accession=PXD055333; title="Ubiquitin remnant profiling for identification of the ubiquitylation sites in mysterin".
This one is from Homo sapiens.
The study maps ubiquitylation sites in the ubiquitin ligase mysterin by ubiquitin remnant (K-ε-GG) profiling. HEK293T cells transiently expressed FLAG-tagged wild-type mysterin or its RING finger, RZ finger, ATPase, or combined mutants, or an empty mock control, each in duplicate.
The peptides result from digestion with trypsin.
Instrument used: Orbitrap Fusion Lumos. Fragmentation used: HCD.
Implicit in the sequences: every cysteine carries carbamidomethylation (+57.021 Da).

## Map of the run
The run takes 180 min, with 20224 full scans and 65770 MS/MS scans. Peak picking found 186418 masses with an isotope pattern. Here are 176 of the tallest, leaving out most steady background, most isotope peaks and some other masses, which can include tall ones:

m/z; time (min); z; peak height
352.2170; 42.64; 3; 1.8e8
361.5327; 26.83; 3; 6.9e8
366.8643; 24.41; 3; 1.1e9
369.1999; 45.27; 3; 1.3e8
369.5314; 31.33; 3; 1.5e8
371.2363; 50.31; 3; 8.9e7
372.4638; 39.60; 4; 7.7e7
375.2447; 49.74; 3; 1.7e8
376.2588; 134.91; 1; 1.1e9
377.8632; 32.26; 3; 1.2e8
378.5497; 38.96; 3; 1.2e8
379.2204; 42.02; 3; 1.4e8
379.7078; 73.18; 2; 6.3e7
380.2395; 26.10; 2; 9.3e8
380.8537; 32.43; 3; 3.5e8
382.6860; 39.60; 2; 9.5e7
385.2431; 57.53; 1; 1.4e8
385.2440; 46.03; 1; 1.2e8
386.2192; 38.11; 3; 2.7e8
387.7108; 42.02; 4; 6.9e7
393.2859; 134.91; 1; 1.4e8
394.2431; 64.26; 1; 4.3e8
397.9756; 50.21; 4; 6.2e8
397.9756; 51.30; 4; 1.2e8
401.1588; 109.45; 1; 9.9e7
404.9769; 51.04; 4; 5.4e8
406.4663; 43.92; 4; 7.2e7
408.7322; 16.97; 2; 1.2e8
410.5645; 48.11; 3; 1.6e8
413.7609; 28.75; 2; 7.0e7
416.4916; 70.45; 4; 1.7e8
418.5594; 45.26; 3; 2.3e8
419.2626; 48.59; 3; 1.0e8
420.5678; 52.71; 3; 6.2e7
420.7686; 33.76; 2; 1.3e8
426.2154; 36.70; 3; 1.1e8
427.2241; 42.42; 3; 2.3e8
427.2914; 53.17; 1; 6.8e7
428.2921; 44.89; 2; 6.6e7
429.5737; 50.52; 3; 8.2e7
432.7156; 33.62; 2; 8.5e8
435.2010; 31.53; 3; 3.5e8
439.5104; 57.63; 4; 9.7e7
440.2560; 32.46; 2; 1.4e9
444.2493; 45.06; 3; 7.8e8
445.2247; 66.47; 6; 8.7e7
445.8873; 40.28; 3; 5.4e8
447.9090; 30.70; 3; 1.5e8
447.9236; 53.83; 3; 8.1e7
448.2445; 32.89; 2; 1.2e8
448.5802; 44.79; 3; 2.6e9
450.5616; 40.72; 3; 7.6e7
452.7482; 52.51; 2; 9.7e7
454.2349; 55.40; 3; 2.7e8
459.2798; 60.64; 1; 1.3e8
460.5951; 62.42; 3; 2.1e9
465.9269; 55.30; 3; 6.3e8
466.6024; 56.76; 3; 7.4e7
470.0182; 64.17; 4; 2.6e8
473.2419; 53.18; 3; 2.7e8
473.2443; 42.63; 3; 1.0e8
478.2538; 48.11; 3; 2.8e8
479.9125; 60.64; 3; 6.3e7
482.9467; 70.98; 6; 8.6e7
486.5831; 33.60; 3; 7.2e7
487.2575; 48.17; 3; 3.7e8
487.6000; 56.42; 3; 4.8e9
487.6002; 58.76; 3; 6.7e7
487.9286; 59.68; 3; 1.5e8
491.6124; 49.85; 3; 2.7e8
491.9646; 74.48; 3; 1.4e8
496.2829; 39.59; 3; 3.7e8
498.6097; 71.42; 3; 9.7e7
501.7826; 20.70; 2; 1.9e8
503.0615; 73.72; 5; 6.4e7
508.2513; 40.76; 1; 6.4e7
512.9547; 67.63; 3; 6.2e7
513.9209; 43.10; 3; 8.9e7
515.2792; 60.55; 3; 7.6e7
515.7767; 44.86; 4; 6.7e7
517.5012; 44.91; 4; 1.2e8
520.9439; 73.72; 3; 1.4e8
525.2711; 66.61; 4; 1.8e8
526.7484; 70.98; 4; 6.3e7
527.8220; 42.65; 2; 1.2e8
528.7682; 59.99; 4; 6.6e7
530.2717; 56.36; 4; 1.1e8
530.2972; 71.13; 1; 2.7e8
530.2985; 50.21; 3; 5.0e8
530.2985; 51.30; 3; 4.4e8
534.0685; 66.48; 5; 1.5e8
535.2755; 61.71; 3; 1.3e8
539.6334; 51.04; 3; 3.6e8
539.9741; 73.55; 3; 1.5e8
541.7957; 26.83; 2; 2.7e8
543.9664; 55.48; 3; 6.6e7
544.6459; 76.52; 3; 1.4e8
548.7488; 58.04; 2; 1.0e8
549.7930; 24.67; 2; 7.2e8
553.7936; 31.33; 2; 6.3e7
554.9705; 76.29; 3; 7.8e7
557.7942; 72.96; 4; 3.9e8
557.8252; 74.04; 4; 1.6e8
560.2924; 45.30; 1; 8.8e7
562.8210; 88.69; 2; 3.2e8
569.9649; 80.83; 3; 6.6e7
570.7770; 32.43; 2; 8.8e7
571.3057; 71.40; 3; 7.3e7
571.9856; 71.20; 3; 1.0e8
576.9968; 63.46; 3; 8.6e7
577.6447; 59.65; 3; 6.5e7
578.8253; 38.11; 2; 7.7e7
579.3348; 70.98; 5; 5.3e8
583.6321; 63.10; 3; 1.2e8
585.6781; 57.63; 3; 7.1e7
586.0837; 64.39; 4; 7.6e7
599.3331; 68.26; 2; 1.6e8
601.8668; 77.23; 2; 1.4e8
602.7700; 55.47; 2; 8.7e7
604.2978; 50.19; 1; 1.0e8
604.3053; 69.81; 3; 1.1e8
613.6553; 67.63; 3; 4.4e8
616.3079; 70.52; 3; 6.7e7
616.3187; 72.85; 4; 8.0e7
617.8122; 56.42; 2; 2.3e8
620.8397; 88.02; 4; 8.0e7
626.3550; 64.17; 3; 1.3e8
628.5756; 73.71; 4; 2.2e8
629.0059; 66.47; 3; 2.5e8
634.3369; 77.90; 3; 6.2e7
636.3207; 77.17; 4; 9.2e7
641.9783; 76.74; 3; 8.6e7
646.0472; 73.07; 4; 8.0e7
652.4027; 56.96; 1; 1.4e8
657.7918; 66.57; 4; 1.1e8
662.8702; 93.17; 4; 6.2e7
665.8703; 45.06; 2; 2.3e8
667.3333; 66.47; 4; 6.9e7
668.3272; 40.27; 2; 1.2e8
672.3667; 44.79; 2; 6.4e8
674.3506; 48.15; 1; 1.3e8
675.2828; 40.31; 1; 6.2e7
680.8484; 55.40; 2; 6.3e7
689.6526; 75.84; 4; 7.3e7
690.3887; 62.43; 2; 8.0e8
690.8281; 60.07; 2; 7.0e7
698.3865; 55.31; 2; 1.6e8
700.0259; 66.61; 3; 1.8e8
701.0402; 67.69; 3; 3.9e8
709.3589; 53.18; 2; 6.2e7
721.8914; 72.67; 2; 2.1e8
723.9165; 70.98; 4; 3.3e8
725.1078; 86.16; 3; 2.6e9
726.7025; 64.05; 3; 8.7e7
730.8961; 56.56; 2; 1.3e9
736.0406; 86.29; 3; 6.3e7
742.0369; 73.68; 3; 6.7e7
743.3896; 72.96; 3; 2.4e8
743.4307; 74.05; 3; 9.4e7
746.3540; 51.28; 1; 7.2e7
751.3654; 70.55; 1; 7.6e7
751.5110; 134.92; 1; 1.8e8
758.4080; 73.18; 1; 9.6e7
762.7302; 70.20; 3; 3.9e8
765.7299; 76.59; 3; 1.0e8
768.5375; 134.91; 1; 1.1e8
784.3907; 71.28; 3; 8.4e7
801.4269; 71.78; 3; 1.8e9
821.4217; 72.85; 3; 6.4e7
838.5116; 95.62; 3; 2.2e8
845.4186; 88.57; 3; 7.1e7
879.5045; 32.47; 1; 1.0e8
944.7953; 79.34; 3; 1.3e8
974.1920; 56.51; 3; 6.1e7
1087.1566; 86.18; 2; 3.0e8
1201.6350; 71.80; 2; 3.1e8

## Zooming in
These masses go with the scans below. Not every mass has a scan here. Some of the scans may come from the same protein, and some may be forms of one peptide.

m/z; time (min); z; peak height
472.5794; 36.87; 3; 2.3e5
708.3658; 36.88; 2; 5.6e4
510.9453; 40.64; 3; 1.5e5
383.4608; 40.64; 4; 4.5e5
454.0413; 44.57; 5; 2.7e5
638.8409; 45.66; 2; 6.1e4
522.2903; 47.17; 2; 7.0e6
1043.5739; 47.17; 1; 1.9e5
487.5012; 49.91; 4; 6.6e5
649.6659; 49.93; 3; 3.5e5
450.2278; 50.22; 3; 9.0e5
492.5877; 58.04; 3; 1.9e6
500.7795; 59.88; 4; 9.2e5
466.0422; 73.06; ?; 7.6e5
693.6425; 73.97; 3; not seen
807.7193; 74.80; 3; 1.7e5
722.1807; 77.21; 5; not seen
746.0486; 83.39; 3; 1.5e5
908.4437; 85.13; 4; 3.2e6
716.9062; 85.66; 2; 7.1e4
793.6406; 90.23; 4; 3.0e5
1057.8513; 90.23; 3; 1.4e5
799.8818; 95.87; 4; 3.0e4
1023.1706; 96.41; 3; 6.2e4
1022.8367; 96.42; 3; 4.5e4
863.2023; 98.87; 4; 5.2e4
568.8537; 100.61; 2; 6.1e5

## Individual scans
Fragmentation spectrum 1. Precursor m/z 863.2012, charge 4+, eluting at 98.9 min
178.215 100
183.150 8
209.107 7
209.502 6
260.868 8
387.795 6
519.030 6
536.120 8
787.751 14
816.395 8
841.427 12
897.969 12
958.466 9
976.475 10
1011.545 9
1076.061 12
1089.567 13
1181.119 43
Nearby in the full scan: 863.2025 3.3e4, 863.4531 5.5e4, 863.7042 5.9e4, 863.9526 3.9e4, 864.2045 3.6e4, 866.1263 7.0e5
Call: SKGDQPLYSIPIENILAVEKLEEESFK(gg)MK
Assignment confidence: unlikely
Not ruled out: SKGDQPLYSIPIENILAVEK(gg)LEEESFKMK (unlikely)
Protein: Ras GTPase-activating protein 3 (RASA3, Q14644), if the peptide is right
Assigned peaks, taking the likeliest candidate:
- 787.751: y19^3
- 841.427: y13^2
- 897.969: y14^2
- 958.466: b9-H2O
- 976.475: b9
- 1011.545: y16^2
- 1076.061: y17^2
- 1089.567: b10
- 1181.119: y19^2

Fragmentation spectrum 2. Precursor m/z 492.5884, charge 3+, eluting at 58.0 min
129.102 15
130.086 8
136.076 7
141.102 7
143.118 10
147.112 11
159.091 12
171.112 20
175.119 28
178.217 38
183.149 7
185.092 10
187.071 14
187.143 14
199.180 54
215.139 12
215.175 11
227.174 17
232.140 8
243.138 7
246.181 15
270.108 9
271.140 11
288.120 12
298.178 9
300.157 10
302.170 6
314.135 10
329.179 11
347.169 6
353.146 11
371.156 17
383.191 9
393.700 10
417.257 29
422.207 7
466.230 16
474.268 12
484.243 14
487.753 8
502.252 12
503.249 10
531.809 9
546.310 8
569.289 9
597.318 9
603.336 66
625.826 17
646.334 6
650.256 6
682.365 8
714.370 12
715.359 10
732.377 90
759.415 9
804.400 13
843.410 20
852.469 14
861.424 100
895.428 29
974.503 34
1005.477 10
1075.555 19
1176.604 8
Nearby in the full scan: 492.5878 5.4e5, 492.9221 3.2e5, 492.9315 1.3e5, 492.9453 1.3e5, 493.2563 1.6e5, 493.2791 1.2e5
Call: LGETTLEEWK(gg)R
Assignment confidence: confident
Protein: TRPM8 channel-associated factor 1 (TCAF1, Q9Y4C2)
Assigned peaks:
- 143.118: a2
- 159.091: Imm-W
- 171.112: b2
- 175.119: y1
- 187.071: GE internal
- 187.143: TL-CO internal
- 215.139: TL internal
- 270.108: GET-H2O internal
- 288.120: GET internal
- 300.157: b3
- 302.170: y3^2
- 383.191: b4-H2O
- 417.257: y2
- 422.207: y5-H2O^2
- 484.243: b5-H2O
- 487.753: y6^2
- 502.252: b5
- 597.318: b6-H2O
- 603.336: y3
- 714.370: y4-H2O
- 715.359: y4-NH3
- 732.377: y4
- 843.410: y5-H2O
- 861.424: y5
- 974.503: y6
- 1075.555: y7
- 1176.604: y8

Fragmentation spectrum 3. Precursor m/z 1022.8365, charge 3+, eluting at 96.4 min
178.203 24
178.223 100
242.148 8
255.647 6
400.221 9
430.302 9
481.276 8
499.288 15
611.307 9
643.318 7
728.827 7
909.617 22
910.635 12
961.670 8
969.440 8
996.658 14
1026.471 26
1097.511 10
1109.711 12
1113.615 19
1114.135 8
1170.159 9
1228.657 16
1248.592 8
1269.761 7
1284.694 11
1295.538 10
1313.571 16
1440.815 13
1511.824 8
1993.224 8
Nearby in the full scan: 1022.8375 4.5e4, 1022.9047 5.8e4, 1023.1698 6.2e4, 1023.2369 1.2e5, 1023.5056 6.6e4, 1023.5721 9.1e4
Call: K(gg)EIEVDSSPSVLEILDTAGTEQFASMR
Assignment confidence: possible
Protein: Ras-related protein Rap-2b (RAP2B, P61225) (or a close relative), if the peptide is right
Assigned peaks:
- 611.307: y5
- 643.318: b11^2
- 969.440: y8
- 1026.471: y9
- 1097.511: y10
- 1313.571: y12

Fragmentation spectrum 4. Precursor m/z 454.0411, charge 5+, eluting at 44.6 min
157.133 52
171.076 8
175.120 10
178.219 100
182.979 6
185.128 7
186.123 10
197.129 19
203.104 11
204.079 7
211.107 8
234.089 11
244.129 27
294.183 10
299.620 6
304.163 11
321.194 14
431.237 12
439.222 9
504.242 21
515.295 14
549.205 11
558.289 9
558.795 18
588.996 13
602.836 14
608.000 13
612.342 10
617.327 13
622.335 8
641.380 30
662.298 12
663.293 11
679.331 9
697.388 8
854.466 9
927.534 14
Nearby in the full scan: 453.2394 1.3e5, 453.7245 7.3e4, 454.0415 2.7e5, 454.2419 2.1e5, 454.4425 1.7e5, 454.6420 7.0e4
Call: ALCTGEK(gg)GIGHTTGKPLHFK
Assignment confidence: likely
Not ruled out: ALCTGEKGIGHTTGK(gg)PLHFK (unlikely)
Protein: Peptidyl-prolyl cis-trans isomerase D (PPID, Q08752)
Assigned peaks, taking the likeliest candidate:
- 157.133: a2
- 185.128: b2
- 294.183: y2
- 321.194: y5^2
- 431.237: y3
- 602.836: y11-H2O^2
- 641.380: y5
- 927.534: y8

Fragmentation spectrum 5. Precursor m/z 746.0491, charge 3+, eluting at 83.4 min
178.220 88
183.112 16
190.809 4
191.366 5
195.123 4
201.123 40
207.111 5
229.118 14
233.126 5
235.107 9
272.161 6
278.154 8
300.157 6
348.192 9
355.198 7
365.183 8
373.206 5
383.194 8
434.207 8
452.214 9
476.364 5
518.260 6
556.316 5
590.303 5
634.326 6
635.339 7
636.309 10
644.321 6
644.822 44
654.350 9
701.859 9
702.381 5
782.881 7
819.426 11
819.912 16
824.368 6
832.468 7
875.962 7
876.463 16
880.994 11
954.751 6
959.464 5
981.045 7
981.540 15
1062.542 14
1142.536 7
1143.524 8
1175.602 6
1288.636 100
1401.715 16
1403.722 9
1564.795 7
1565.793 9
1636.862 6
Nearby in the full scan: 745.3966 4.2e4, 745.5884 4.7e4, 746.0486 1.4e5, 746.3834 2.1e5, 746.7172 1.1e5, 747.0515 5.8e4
Call: EVATSLAYLPEWK(gg)ENIMK
Assignment confidence: confident
Protein: TRPM8 channel-associated factor 1 (TCAF1, Q9Y4C2)
Assigned peaks:
- 201.123: a2
- 207.111: AY-CO internal
- 229.118: b2
- 235.107: AY internal
- 272.161: a3
- 278.154: y2
- 300.157: b3
- 348.192: LAY internal
- 373.206: ATSL internal
- 383.194: b4-H2O
- 634.326: y5
- 636.309: y9-NH3^2
- 644.822: y9^2
- 654.350: b7-H2O
- 782.881: y11^2
- 876.463: y6
- 1062.542: y7
- 1288.636: y9
- 1401.715: y10
- 1564.795: y11
- 1565.793: y11 13C

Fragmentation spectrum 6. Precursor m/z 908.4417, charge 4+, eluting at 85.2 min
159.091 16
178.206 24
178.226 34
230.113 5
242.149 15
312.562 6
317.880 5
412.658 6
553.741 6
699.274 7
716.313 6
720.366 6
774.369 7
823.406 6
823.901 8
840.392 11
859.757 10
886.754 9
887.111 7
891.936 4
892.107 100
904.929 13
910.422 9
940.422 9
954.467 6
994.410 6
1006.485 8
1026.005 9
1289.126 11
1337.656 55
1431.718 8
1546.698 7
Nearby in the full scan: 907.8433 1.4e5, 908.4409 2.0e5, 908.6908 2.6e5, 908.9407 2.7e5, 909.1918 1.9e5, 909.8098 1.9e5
Call: IQNSGAEAWPPGVCLK(gg)YVGGDQFGHVNMVMVR
Assignment confidence: possible
Protein: Protein ILRUN (ILRUN, Q9H6K1), if the peptide is right
Assigned peaks:
- 159.091: Imm-W
- 242.149: b2
- 823.406: y15^2
- 823.901: y15^2 13C
- 859.757: y22^3
- 892.107: y23^3
- 904.929: y16^2
- 940.422: b9-NH3
- 1026.005: y17^2
- 1289.126: y22^2
- 1337.656: y23^2
- 1546.698: y14

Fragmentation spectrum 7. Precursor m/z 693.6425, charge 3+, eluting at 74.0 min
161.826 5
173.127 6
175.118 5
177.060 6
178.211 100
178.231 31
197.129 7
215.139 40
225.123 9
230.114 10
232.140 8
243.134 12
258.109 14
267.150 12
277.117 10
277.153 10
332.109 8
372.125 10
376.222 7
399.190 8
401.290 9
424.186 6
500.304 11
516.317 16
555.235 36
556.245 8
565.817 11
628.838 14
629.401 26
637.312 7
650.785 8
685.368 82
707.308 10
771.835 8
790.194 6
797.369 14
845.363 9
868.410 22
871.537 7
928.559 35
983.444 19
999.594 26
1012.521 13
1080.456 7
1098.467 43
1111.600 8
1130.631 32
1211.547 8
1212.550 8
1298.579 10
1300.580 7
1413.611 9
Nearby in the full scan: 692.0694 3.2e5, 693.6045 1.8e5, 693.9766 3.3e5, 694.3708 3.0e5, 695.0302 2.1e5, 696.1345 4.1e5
Call: ELFFEDSIDDAK(gg)YCGR
Assignment confidence: confident
Protein: CCR4-NOT transcription complex subunit 8 (CNOT8, Q9UFF9)
Assigned peaks:
- 175.118: y1
- 215.139: a2
- 225.123: b2-H2O
- 232.140: y2
- 243.134: b2
- 332.109: EDS internal
- 399.190: y5^2
- 424.186: FFE internal
- 555.235: y4
- 707.308: y11^2
- 771.835: y12^2
- 797.369: y5
- 845.363: y13^2
- 868.410: y6
- 983.444: y7
- 1080.456: y8-H2O
- 1098.467: y8
- 1211.547: y9
- 1212.550: y9 13C
- 1298.579: y10
- 1413.611: y11

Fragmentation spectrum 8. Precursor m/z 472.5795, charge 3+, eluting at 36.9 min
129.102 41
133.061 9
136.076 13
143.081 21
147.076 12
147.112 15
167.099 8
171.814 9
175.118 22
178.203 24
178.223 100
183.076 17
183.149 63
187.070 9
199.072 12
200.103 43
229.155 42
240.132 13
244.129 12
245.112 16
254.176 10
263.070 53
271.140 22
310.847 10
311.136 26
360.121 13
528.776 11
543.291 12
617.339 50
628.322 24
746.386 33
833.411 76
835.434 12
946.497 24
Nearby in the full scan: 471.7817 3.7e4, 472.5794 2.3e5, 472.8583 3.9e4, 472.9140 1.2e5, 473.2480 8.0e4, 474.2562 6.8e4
Call: AAQAQLSEAK(gg)ER
Assignment confidence: confident
Protein: Intraflagellar transport protein 57 homolog (IFT57, Q9NWB7)
Assigned peaks:
- 143.081: b2
- 175.118: y1
- 271.140: b3
- 528.776: y8-H2O^2
- 617.339: y4
- 628.322: y10-H2O^2
- 746.386: y5
- 833.411: y6
- 946.497: y7

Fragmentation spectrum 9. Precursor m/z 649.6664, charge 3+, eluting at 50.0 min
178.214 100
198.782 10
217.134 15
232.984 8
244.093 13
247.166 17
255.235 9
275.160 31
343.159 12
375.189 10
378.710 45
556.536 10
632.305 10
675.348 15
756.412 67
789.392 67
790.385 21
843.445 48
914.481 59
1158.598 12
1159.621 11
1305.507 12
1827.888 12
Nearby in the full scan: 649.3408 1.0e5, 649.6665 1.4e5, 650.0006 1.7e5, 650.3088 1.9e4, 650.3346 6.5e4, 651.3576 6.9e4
Call: KVEGNFNPFASPQK(gg)NR
Assignment confidence: probable
Protein: Protein ILRUN (ILRUN, Q9H6K1)
Assigned peaks:
- 378.710: y5^2
- 675.348: b6
- 756.412: y5
- 789.392: b7
- 843.445: y6
- 914.481: y7
- 1158.598: y9

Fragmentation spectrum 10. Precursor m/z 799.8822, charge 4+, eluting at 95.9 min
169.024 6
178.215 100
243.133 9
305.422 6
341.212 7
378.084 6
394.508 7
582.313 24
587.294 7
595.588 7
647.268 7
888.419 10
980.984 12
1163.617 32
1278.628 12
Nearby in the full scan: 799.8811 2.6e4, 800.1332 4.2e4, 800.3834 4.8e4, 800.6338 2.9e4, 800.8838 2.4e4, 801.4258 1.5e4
Call: MSNWQGAIDSCLEALELDPSNTK(gg)ALYR
Assignment confidence: possible
Protein: Peptidyl-prolyl cis-trans isomerase D (PPID, Q08752), if the peptide is right
Assigned peaks:
- 582.313: y9^2
- 647.268: b5
- 888.419: b8
- 1163.617: y9
- 1278.628: y10

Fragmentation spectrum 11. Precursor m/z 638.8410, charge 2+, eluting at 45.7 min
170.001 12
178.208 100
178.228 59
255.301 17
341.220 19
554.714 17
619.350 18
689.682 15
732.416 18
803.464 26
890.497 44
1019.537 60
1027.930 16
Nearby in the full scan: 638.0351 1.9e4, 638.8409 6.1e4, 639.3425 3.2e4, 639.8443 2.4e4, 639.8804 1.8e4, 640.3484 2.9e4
Call: SGIESALK(gg)ETK
Assignment confidence: likely
Not ruled out: SGIESALKETK(gg) (unlikely)
Protein: Intraflagellar transport protein 57 homolog (IFT57, Q9NWB7)
Assigned peaks, taking the likeliest candidate:
- 619.350: y4
- 732.416: y5
- 803.464: y6
- 890.497: y7
- 1019.537: y8

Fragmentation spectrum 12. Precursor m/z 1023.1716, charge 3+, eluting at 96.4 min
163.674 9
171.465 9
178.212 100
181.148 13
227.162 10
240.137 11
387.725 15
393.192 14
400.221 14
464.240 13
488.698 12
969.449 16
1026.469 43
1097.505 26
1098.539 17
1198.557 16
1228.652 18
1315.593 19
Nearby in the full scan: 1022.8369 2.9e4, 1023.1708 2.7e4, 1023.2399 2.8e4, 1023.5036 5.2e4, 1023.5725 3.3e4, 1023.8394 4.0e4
Call: K(gg)EIEVDSSPSVLEILDTAGTEQFASMR isolated at M+1
Assignment confidence: possible
Protein: Ras-related protein Rap-2b (RAP2B, P61225) (or a close relative), if the peptide is right
Assigned peaks:
- 393.192: y3
- 969.449: y8
- 1026.469: y9
- 1097.505: y10
- 1198.557: y11

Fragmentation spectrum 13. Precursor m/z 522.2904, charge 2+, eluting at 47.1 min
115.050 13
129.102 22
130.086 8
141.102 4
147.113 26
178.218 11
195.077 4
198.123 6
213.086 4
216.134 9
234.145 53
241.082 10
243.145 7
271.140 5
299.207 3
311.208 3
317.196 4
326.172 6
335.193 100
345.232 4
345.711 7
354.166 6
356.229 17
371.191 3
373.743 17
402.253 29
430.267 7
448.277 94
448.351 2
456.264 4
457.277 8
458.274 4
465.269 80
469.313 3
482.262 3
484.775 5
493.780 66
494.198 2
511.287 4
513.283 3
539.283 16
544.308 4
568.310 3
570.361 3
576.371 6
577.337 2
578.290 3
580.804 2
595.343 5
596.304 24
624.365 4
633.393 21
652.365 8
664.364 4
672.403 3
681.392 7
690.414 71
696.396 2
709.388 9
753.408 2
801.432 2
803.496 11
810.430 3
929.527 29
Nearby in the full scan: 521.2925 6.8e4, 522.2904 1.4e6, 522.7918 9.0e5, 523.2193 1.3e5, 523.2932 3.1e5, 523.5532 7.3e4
Call: (pyro)-QEIK(gg)ITSK
Assignment confidence: confident
Protein: Oxysterol-binding protein 1 (OSBP, P22059)
Assigned peaks:
- 129.102: y1-H2O
- 130.086: y1-NH3
- 147.113: y1
- 213.086: a2
- 216.134: y2-H2O
- 234.145: y2
- 241.082: b2
- 326.172: a3
- 335.193: y3
- 345.711: y5^2
- 354.166: b3
- 356.229: IK(gg) internal
- 402.253: y6^2
- 430.267: y4-H2O
- 448.277: y4
- 457.277: K(gg)IT internal
- 469.313: IK(gg)I internal
- 513.283: p-H2O^2
- 544.308: K(gg)ITS internal
- 568.310: a4
- 570.361: IK(gg)IT internal
- 578.290: b4-H2O
- 596.304: b4
- 672.403: y5-H2O
- 681.392: a5
- 690.414: y5
- 709.388: b5
- 803.496: y6
- 810.430: b6

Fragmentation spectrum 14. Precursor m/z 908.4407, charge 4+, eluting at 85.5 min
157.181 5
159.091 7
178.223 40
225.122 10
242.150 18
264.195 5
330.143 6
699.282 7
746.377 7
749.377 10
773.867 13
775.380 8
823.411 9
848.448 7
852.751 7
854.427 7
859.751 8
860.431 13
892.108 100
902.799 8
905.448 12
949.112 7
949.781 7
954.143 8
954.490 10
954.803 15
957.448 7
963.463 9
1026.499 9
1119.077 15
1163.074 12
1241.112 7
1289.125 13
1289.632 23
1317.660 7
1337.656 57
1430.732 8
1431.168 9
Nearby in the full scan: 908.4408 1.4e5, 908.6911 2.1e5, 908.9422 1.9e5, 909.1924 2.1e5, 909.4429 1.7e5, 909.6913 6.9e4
Call: IQNSGAEAWPPGVCLK(gg)YVGGDQFGHVNMVMVR
Assignment confidence: probable
Protein: Protein ILRUN (ILRUN, Q9H6K1)
Assigned peaks:
- 159.091: Imm-W
- 225.122: b2-NH3
- 242.150: b2
- 330.143: QNS internal
- 749.377: y6
- 773.867: y14^2
- 775.380: y19^3
- 823.411: y15^2
- 848.448: y7
- 859.751: y22^3
- 892.108: y23^3
- 954.143: y24^3
- 957.448: b9
- 1289.125: y22^2
- 1289.632: b13-H2O
- 1317.660: y11
- 1337.656: y23^2

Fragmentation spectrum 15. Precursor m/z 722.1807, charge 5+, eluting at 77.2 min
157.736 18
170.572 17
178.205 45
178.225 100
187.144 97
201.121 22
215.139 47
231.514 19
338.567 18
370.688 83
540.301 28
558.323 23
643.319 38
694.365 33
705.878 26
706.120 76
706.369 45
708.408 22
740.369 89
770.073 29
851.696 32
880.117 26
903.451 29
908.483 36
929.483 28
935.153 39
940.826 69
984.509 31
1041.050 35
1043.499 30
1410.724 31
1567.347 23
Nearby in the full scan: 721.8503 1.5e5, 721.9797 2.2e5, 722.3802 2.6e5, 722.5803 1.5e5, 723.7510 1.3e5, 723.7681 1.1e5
Call: unknown

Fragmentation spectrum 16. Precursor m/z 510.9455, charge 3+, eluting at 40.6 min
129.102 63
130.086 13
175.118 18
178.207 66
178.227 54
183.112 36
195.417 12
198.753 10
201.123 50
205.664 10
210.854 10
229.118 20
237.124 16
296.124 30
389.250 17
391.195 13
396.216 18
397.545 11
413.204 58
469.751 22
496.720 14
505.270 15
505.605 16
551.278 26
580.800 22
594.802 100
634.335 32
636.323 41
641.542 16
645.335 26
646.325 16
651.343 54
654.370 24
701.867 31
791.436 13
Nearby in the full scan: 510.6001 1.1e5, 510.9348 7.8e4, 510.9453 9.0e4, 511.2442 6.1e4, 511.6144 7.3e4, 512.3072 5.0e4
Call: KIEK(gg)FHSQLMR
Assignment confidence: confident
Protein: Signal recognition particle 9 kDa protein (SRP9, P49458)
Assigned peaks:
- 175.118: y1
- 505.270: p-NH3^3
- 505.605: p-NH3^3 13C
- 580.800: y8^2
- 634.335: y5
- 636.323: y9-H2O^2
- 645.335: y9^2
- 701.867: y10^2

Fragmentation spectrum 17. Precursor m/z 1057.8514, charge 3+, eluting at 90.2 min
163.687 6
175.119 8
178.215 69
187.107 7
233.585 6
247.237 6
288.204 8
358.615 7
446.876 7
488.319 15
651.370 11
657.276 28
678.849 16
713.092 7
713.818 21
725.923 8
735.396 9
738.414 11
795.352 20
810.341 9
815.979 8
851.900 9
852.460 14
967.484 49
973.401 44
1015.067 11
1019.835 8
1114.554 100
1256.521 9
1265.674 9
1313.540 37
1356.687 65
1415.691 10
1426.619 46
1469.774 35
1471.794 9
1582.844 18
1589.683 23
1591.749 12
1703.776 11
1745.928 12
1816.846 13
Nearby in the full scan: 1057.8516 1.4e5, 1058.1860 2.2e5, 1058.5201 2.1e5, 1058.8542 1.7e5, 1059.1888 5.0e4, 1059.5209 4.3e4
Call: DVQAGSHDYPGEGIYLLK(gg)FDNSYSLLR
Assignment confidence: confident
Protein: Protein TMED8 (TMED8, Q6PL24)
Assigned peaks:
- 175.119: y1
- 187.107: a2
- 288.204: y2
- 488.319: y4
- 657.276: b13^2
- 678.849: y10^2
- 713.818: b14^2
- 735.396: y11^2
- 738.414: y6
- 795.352: b15^2
- 810.341: b8
- 851.900: b16^2
- 852.460: y7
- 967.484: y8
- 973.401: b9
- 1114.554: y9
- 1256.521: b12
- 1313.540: b13
- 1356.687: y10
- 1426.619: b14
- 1469.774: y11
- 1582.844: y12
- 1589.683: b15
- 1745.928: y13

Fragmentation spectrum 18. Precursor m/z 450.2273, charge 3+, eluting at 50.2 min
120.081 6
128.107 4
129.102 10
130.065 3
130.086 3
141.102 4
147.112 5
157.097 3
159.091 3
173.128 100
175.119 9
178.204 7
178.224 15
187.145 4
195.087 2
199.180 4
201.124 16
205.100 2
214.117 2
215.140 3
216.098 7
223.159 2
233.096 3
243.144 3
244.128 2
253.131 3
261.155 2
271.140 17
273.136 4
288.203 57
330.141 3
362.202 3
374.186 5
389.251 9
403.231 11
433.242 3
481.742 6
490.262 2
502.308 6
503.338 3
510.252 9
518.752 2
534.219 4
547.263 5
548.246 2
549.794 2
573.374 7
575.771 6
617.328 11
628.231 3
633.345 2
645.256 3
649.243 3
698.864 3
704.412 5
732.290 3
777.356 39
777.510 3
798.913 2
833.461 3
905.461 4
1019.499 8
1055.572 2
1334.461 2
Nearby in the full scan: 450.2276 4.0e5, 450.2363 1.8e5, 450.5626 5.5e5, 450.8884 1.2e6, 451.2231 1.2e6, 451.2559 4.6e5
Call: SQNWEMAIK(gg)K
Assignment confidence: probable
Protein: Peptidyl-prolyl cis-trans isomerase D (PPID, Q08752)
Assigned peaks:
- 129.102: y1-H2O
- 130.086: y1-NH3
- 147.112: y1
- 159.091: Imm-W
- 216.098: b2
- 330.141: b3
- 389.251: y2
- 573.374: y4
- 628.231: b5-NH3
- 645.256: b5
- 704.412: y5
- 833.461: y6

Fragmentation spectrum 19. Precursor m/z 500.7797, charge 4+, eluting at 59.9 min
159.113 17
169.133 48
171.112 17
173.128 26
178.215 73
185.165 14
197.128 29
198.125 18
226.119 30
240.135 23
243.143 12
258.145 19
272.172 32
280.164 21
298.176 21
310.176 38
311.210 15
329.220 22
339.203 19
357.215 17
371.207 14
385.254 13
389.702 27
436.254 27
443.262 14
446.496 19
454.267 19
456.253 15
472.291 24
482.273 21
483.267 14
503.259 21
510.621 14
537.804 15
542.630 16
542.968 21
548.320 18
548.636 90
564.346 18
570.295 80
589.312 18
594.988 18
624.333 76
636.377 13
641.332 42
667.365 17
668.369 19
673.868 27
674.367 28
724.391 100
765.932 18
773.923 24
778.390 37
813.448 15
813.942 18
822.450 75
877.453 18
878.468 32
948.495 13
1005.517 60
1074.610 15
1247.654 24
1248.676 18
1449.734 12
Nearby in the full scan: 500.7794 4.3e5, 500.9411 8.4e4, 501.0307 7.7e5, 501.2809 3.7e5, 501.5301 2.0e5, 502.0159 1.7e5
Call: LGSVPVTVK(gg)GAVHAPYYK
Assignment confidence: confident
Protein: TRPM8 channel-associated factor 1 (TCAF1, Q9Y4C2)
Assigned peaks:
- 169.133: VP-CO internal
- 171.112: b2
- 197.128: VP internal
- 240.135: b3-H2O
- 258.145: b3
- 280.164: PVT-H2O internal
- 298.176: PVT internal
- 310.176: y2
- 329.220: a4
- 339.203: b4-H2O
- 357.215: b4
- 371.207: K(gg)GA internal
- 389.702: y6^2
- 436.254: b5-H2O
- 443.262: TVK(gg) internal
- 454.267: b5
- 483.267: y12^3
- 503.259: y9^2
- 548.636: y14^3
- 570.295: y4
- 624.333: y10^2
- 636.377: b7-H2O
- 641.332: y5
- 673.868: y11^2
- 674.367: y11^2 13C
- 724.391: y12^2
- 773.923: y13^2
- 778.390: y6
- 813.448: y14-H2O^2
- 813.942: y14-NH3^2
- 822.450: y14^2
- 877.453: y7
- 948.495: y8
- 1005.517: y9
- 1247.654: y10

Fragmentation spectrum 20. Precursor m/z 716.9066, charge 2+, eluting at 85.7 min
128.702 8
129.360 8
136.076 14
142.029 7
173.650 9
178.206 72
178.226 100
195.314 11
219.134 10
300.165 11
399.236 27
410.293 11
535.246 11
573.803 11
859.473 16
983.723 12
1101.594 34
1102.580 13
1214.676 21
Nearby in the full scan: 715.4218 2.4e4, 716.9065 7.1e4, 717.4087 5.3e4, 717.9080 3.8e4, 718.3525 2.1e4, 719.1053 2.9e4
Call: GK(gg)VPVTYLELLS
Assignment confidence: probable
Protein: Endophilin-B2 (SH3GLB2, Q9NR46)
Assigned peaks:
- 136.076: Imm-Y
- 219.134: y2
- 300.165: b2
- 399.236: b3
- 859.473: b7
- 1101.594: b9
- 1214.676: b10

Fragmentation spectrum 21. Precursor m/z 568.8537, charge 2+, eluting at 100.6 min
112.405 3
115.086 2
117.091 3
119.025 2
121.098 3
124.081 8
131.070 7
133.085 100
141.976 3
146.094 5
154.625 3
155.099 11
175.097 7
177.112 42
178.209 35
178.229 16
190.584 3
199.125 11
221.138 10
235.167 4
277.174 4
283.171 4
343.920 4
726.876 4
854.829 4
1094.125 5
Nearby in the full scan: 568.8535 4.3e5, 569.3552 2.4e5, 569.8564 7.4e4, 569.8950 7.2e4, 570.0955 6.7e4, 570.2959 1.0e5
Call: unknown

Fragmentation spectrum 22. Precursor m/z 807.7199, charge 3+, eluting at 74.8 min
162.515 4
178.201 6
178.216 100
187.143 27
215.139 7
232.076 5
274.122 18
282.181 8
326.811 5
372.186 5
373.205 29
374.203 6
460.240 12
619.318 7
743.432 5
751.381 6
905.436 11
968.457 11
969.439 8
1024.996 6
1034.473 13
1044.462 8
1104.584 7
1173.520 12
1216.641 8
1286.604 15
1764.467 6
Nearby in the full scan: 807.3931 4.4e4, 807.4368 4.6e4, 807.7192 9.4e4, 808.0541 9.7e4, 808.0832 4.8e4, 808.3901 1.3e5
Call: LCVIAECGELK(gg)EGDDGGIFPK
Assignment confidence: probable
Protein: Peptidyl-prolyl cis-trans isomerase D (PPID, Q08752)
Assigned peaks:
- 274.122: b2
- 374.203: y3-NH3
- 905.436: y9
- 968.457: y17^2
- 1024.996: y18^2
- 1034.473: y10

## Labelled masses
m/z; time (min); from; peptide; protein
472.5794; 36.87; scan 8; AAQAQLSEAK(gg)ER; IFT57
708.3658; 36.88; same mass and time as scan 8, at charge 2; AAQAQLSEAK(gg)ER; IFT57
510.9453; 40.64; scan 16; KIEK(gg)FHSQLMR; SRP9
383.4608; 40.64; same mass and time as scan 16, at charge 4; KIEK(gg)FHSQLMR; SRP9
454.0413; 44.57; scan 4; ALCTGEK(gg)GIGHTTGKPLHFK (site uncertain); PPID
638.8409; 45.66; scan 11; SGIESALK(gg)ETK (site uncertain); IFT57
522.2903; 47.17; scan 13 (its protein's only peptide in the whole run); (pyro)-QEIK(gg)ITSK; OSBP (rests on one peptide)
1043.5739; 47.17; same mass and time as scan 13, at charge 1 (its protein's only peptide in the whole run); (pyro)-QEIK(gg)ITSK; OSBP (rests on one peptide)
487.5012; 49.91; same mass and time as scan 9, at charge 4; KVEGNFNPFASPQK(gg)NR; ILRUN
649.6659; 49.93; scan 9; KVEGNFNPFASPQK(gg)NR; ILRUN
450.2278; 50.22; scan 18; SQNWEMAIK(gg)K; PPID
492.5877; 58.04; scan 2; LGETTLEEWK(gg)R; TCAF1
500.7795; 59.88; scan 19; LGSVPVTVK(gg)GAVHAPYYK; TCAF1
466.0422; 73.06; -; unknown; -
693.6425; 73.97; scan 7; ELFFEDSIDDAK(gg)YCGR; CNOT8
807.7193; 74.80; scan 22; LCVIAECGELK(gg)EGDDGGIFPK; PPID
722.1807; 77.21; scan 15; unknown; -
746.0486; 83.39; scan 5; EVATSLAYLPEWK(gg)ENIMK; TCAF1
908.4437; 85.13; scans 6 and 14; IQNSGAEAWPPGVCLK(gg)YVGGDQFGHVNMVMVR; ILRUN
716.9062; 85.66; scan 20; GK(gg)VPVTYLELLS; SH3GLB2
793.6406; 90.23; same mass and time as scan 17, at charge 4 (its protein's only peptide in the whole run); DVQAGSHDYPGEGIYLLK(gg)FDNSYSLLR; TMED8 (rests on one peptide)
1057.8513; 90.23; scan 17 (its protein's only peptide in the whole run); DVQAGSHDYPGEGIYLLK(gg)FDNSYSLLR; TMED8 (rests on one peptide)
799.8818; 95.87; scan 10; MSNWQGAIDSCLEALELDPSNTK(gg)ALYR (uncertain); PPID, if the peptide is right
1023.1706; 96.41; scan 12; K(gg)EIEVDSSPSVLEILDTAGTEQFASMR isolated at M+1 (uncertain); RAP2B (or a close relative), if the peptide is right
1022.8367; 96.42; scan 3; K(gg)EIEVDSSPSVLEILDTAGTEQFASMR (uncertain); RAP2B (or a close relative), if the peptide is right
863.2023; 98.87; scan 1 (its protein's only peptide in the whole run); SKGDQPLYSIPIENILAVEKLEEESFK(gg)MK (only a guess); RASA3, if the peptide is right (rests on one peptide)
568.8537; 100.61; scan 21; unknown; -

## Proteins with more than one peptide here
- Scans 2, 5 and 19: 3 peptides of TRPM8 channel-associated factor 1 (TCAF1, Q9Y4C2). These scans cover residues 624-652 and 895-912 of its 921 residues.
- Scans 4, 18 and 22: 3 peptides of Peptidyl-prolyl cis-trans isomerase D (PPID, Q08752). These scans cover residues 50-69, 175-195 and 236-245 of its 370 residues. Scan 10 may belong here too.
- Scans 8 and 11: 2 peptides of Intraflagellar transport protein 57 homolog (IFT57, Q9NWB7). These scans cover residues 273-283 and 320-331 of its 429 residues.
- Scans 9 and 14: 2 peptides of Protein ILRUN (ILRUN, Q9H6K1). These scans cover residues 101-132 and 205-220 of its 298 residues. Scan 6 may belong here too.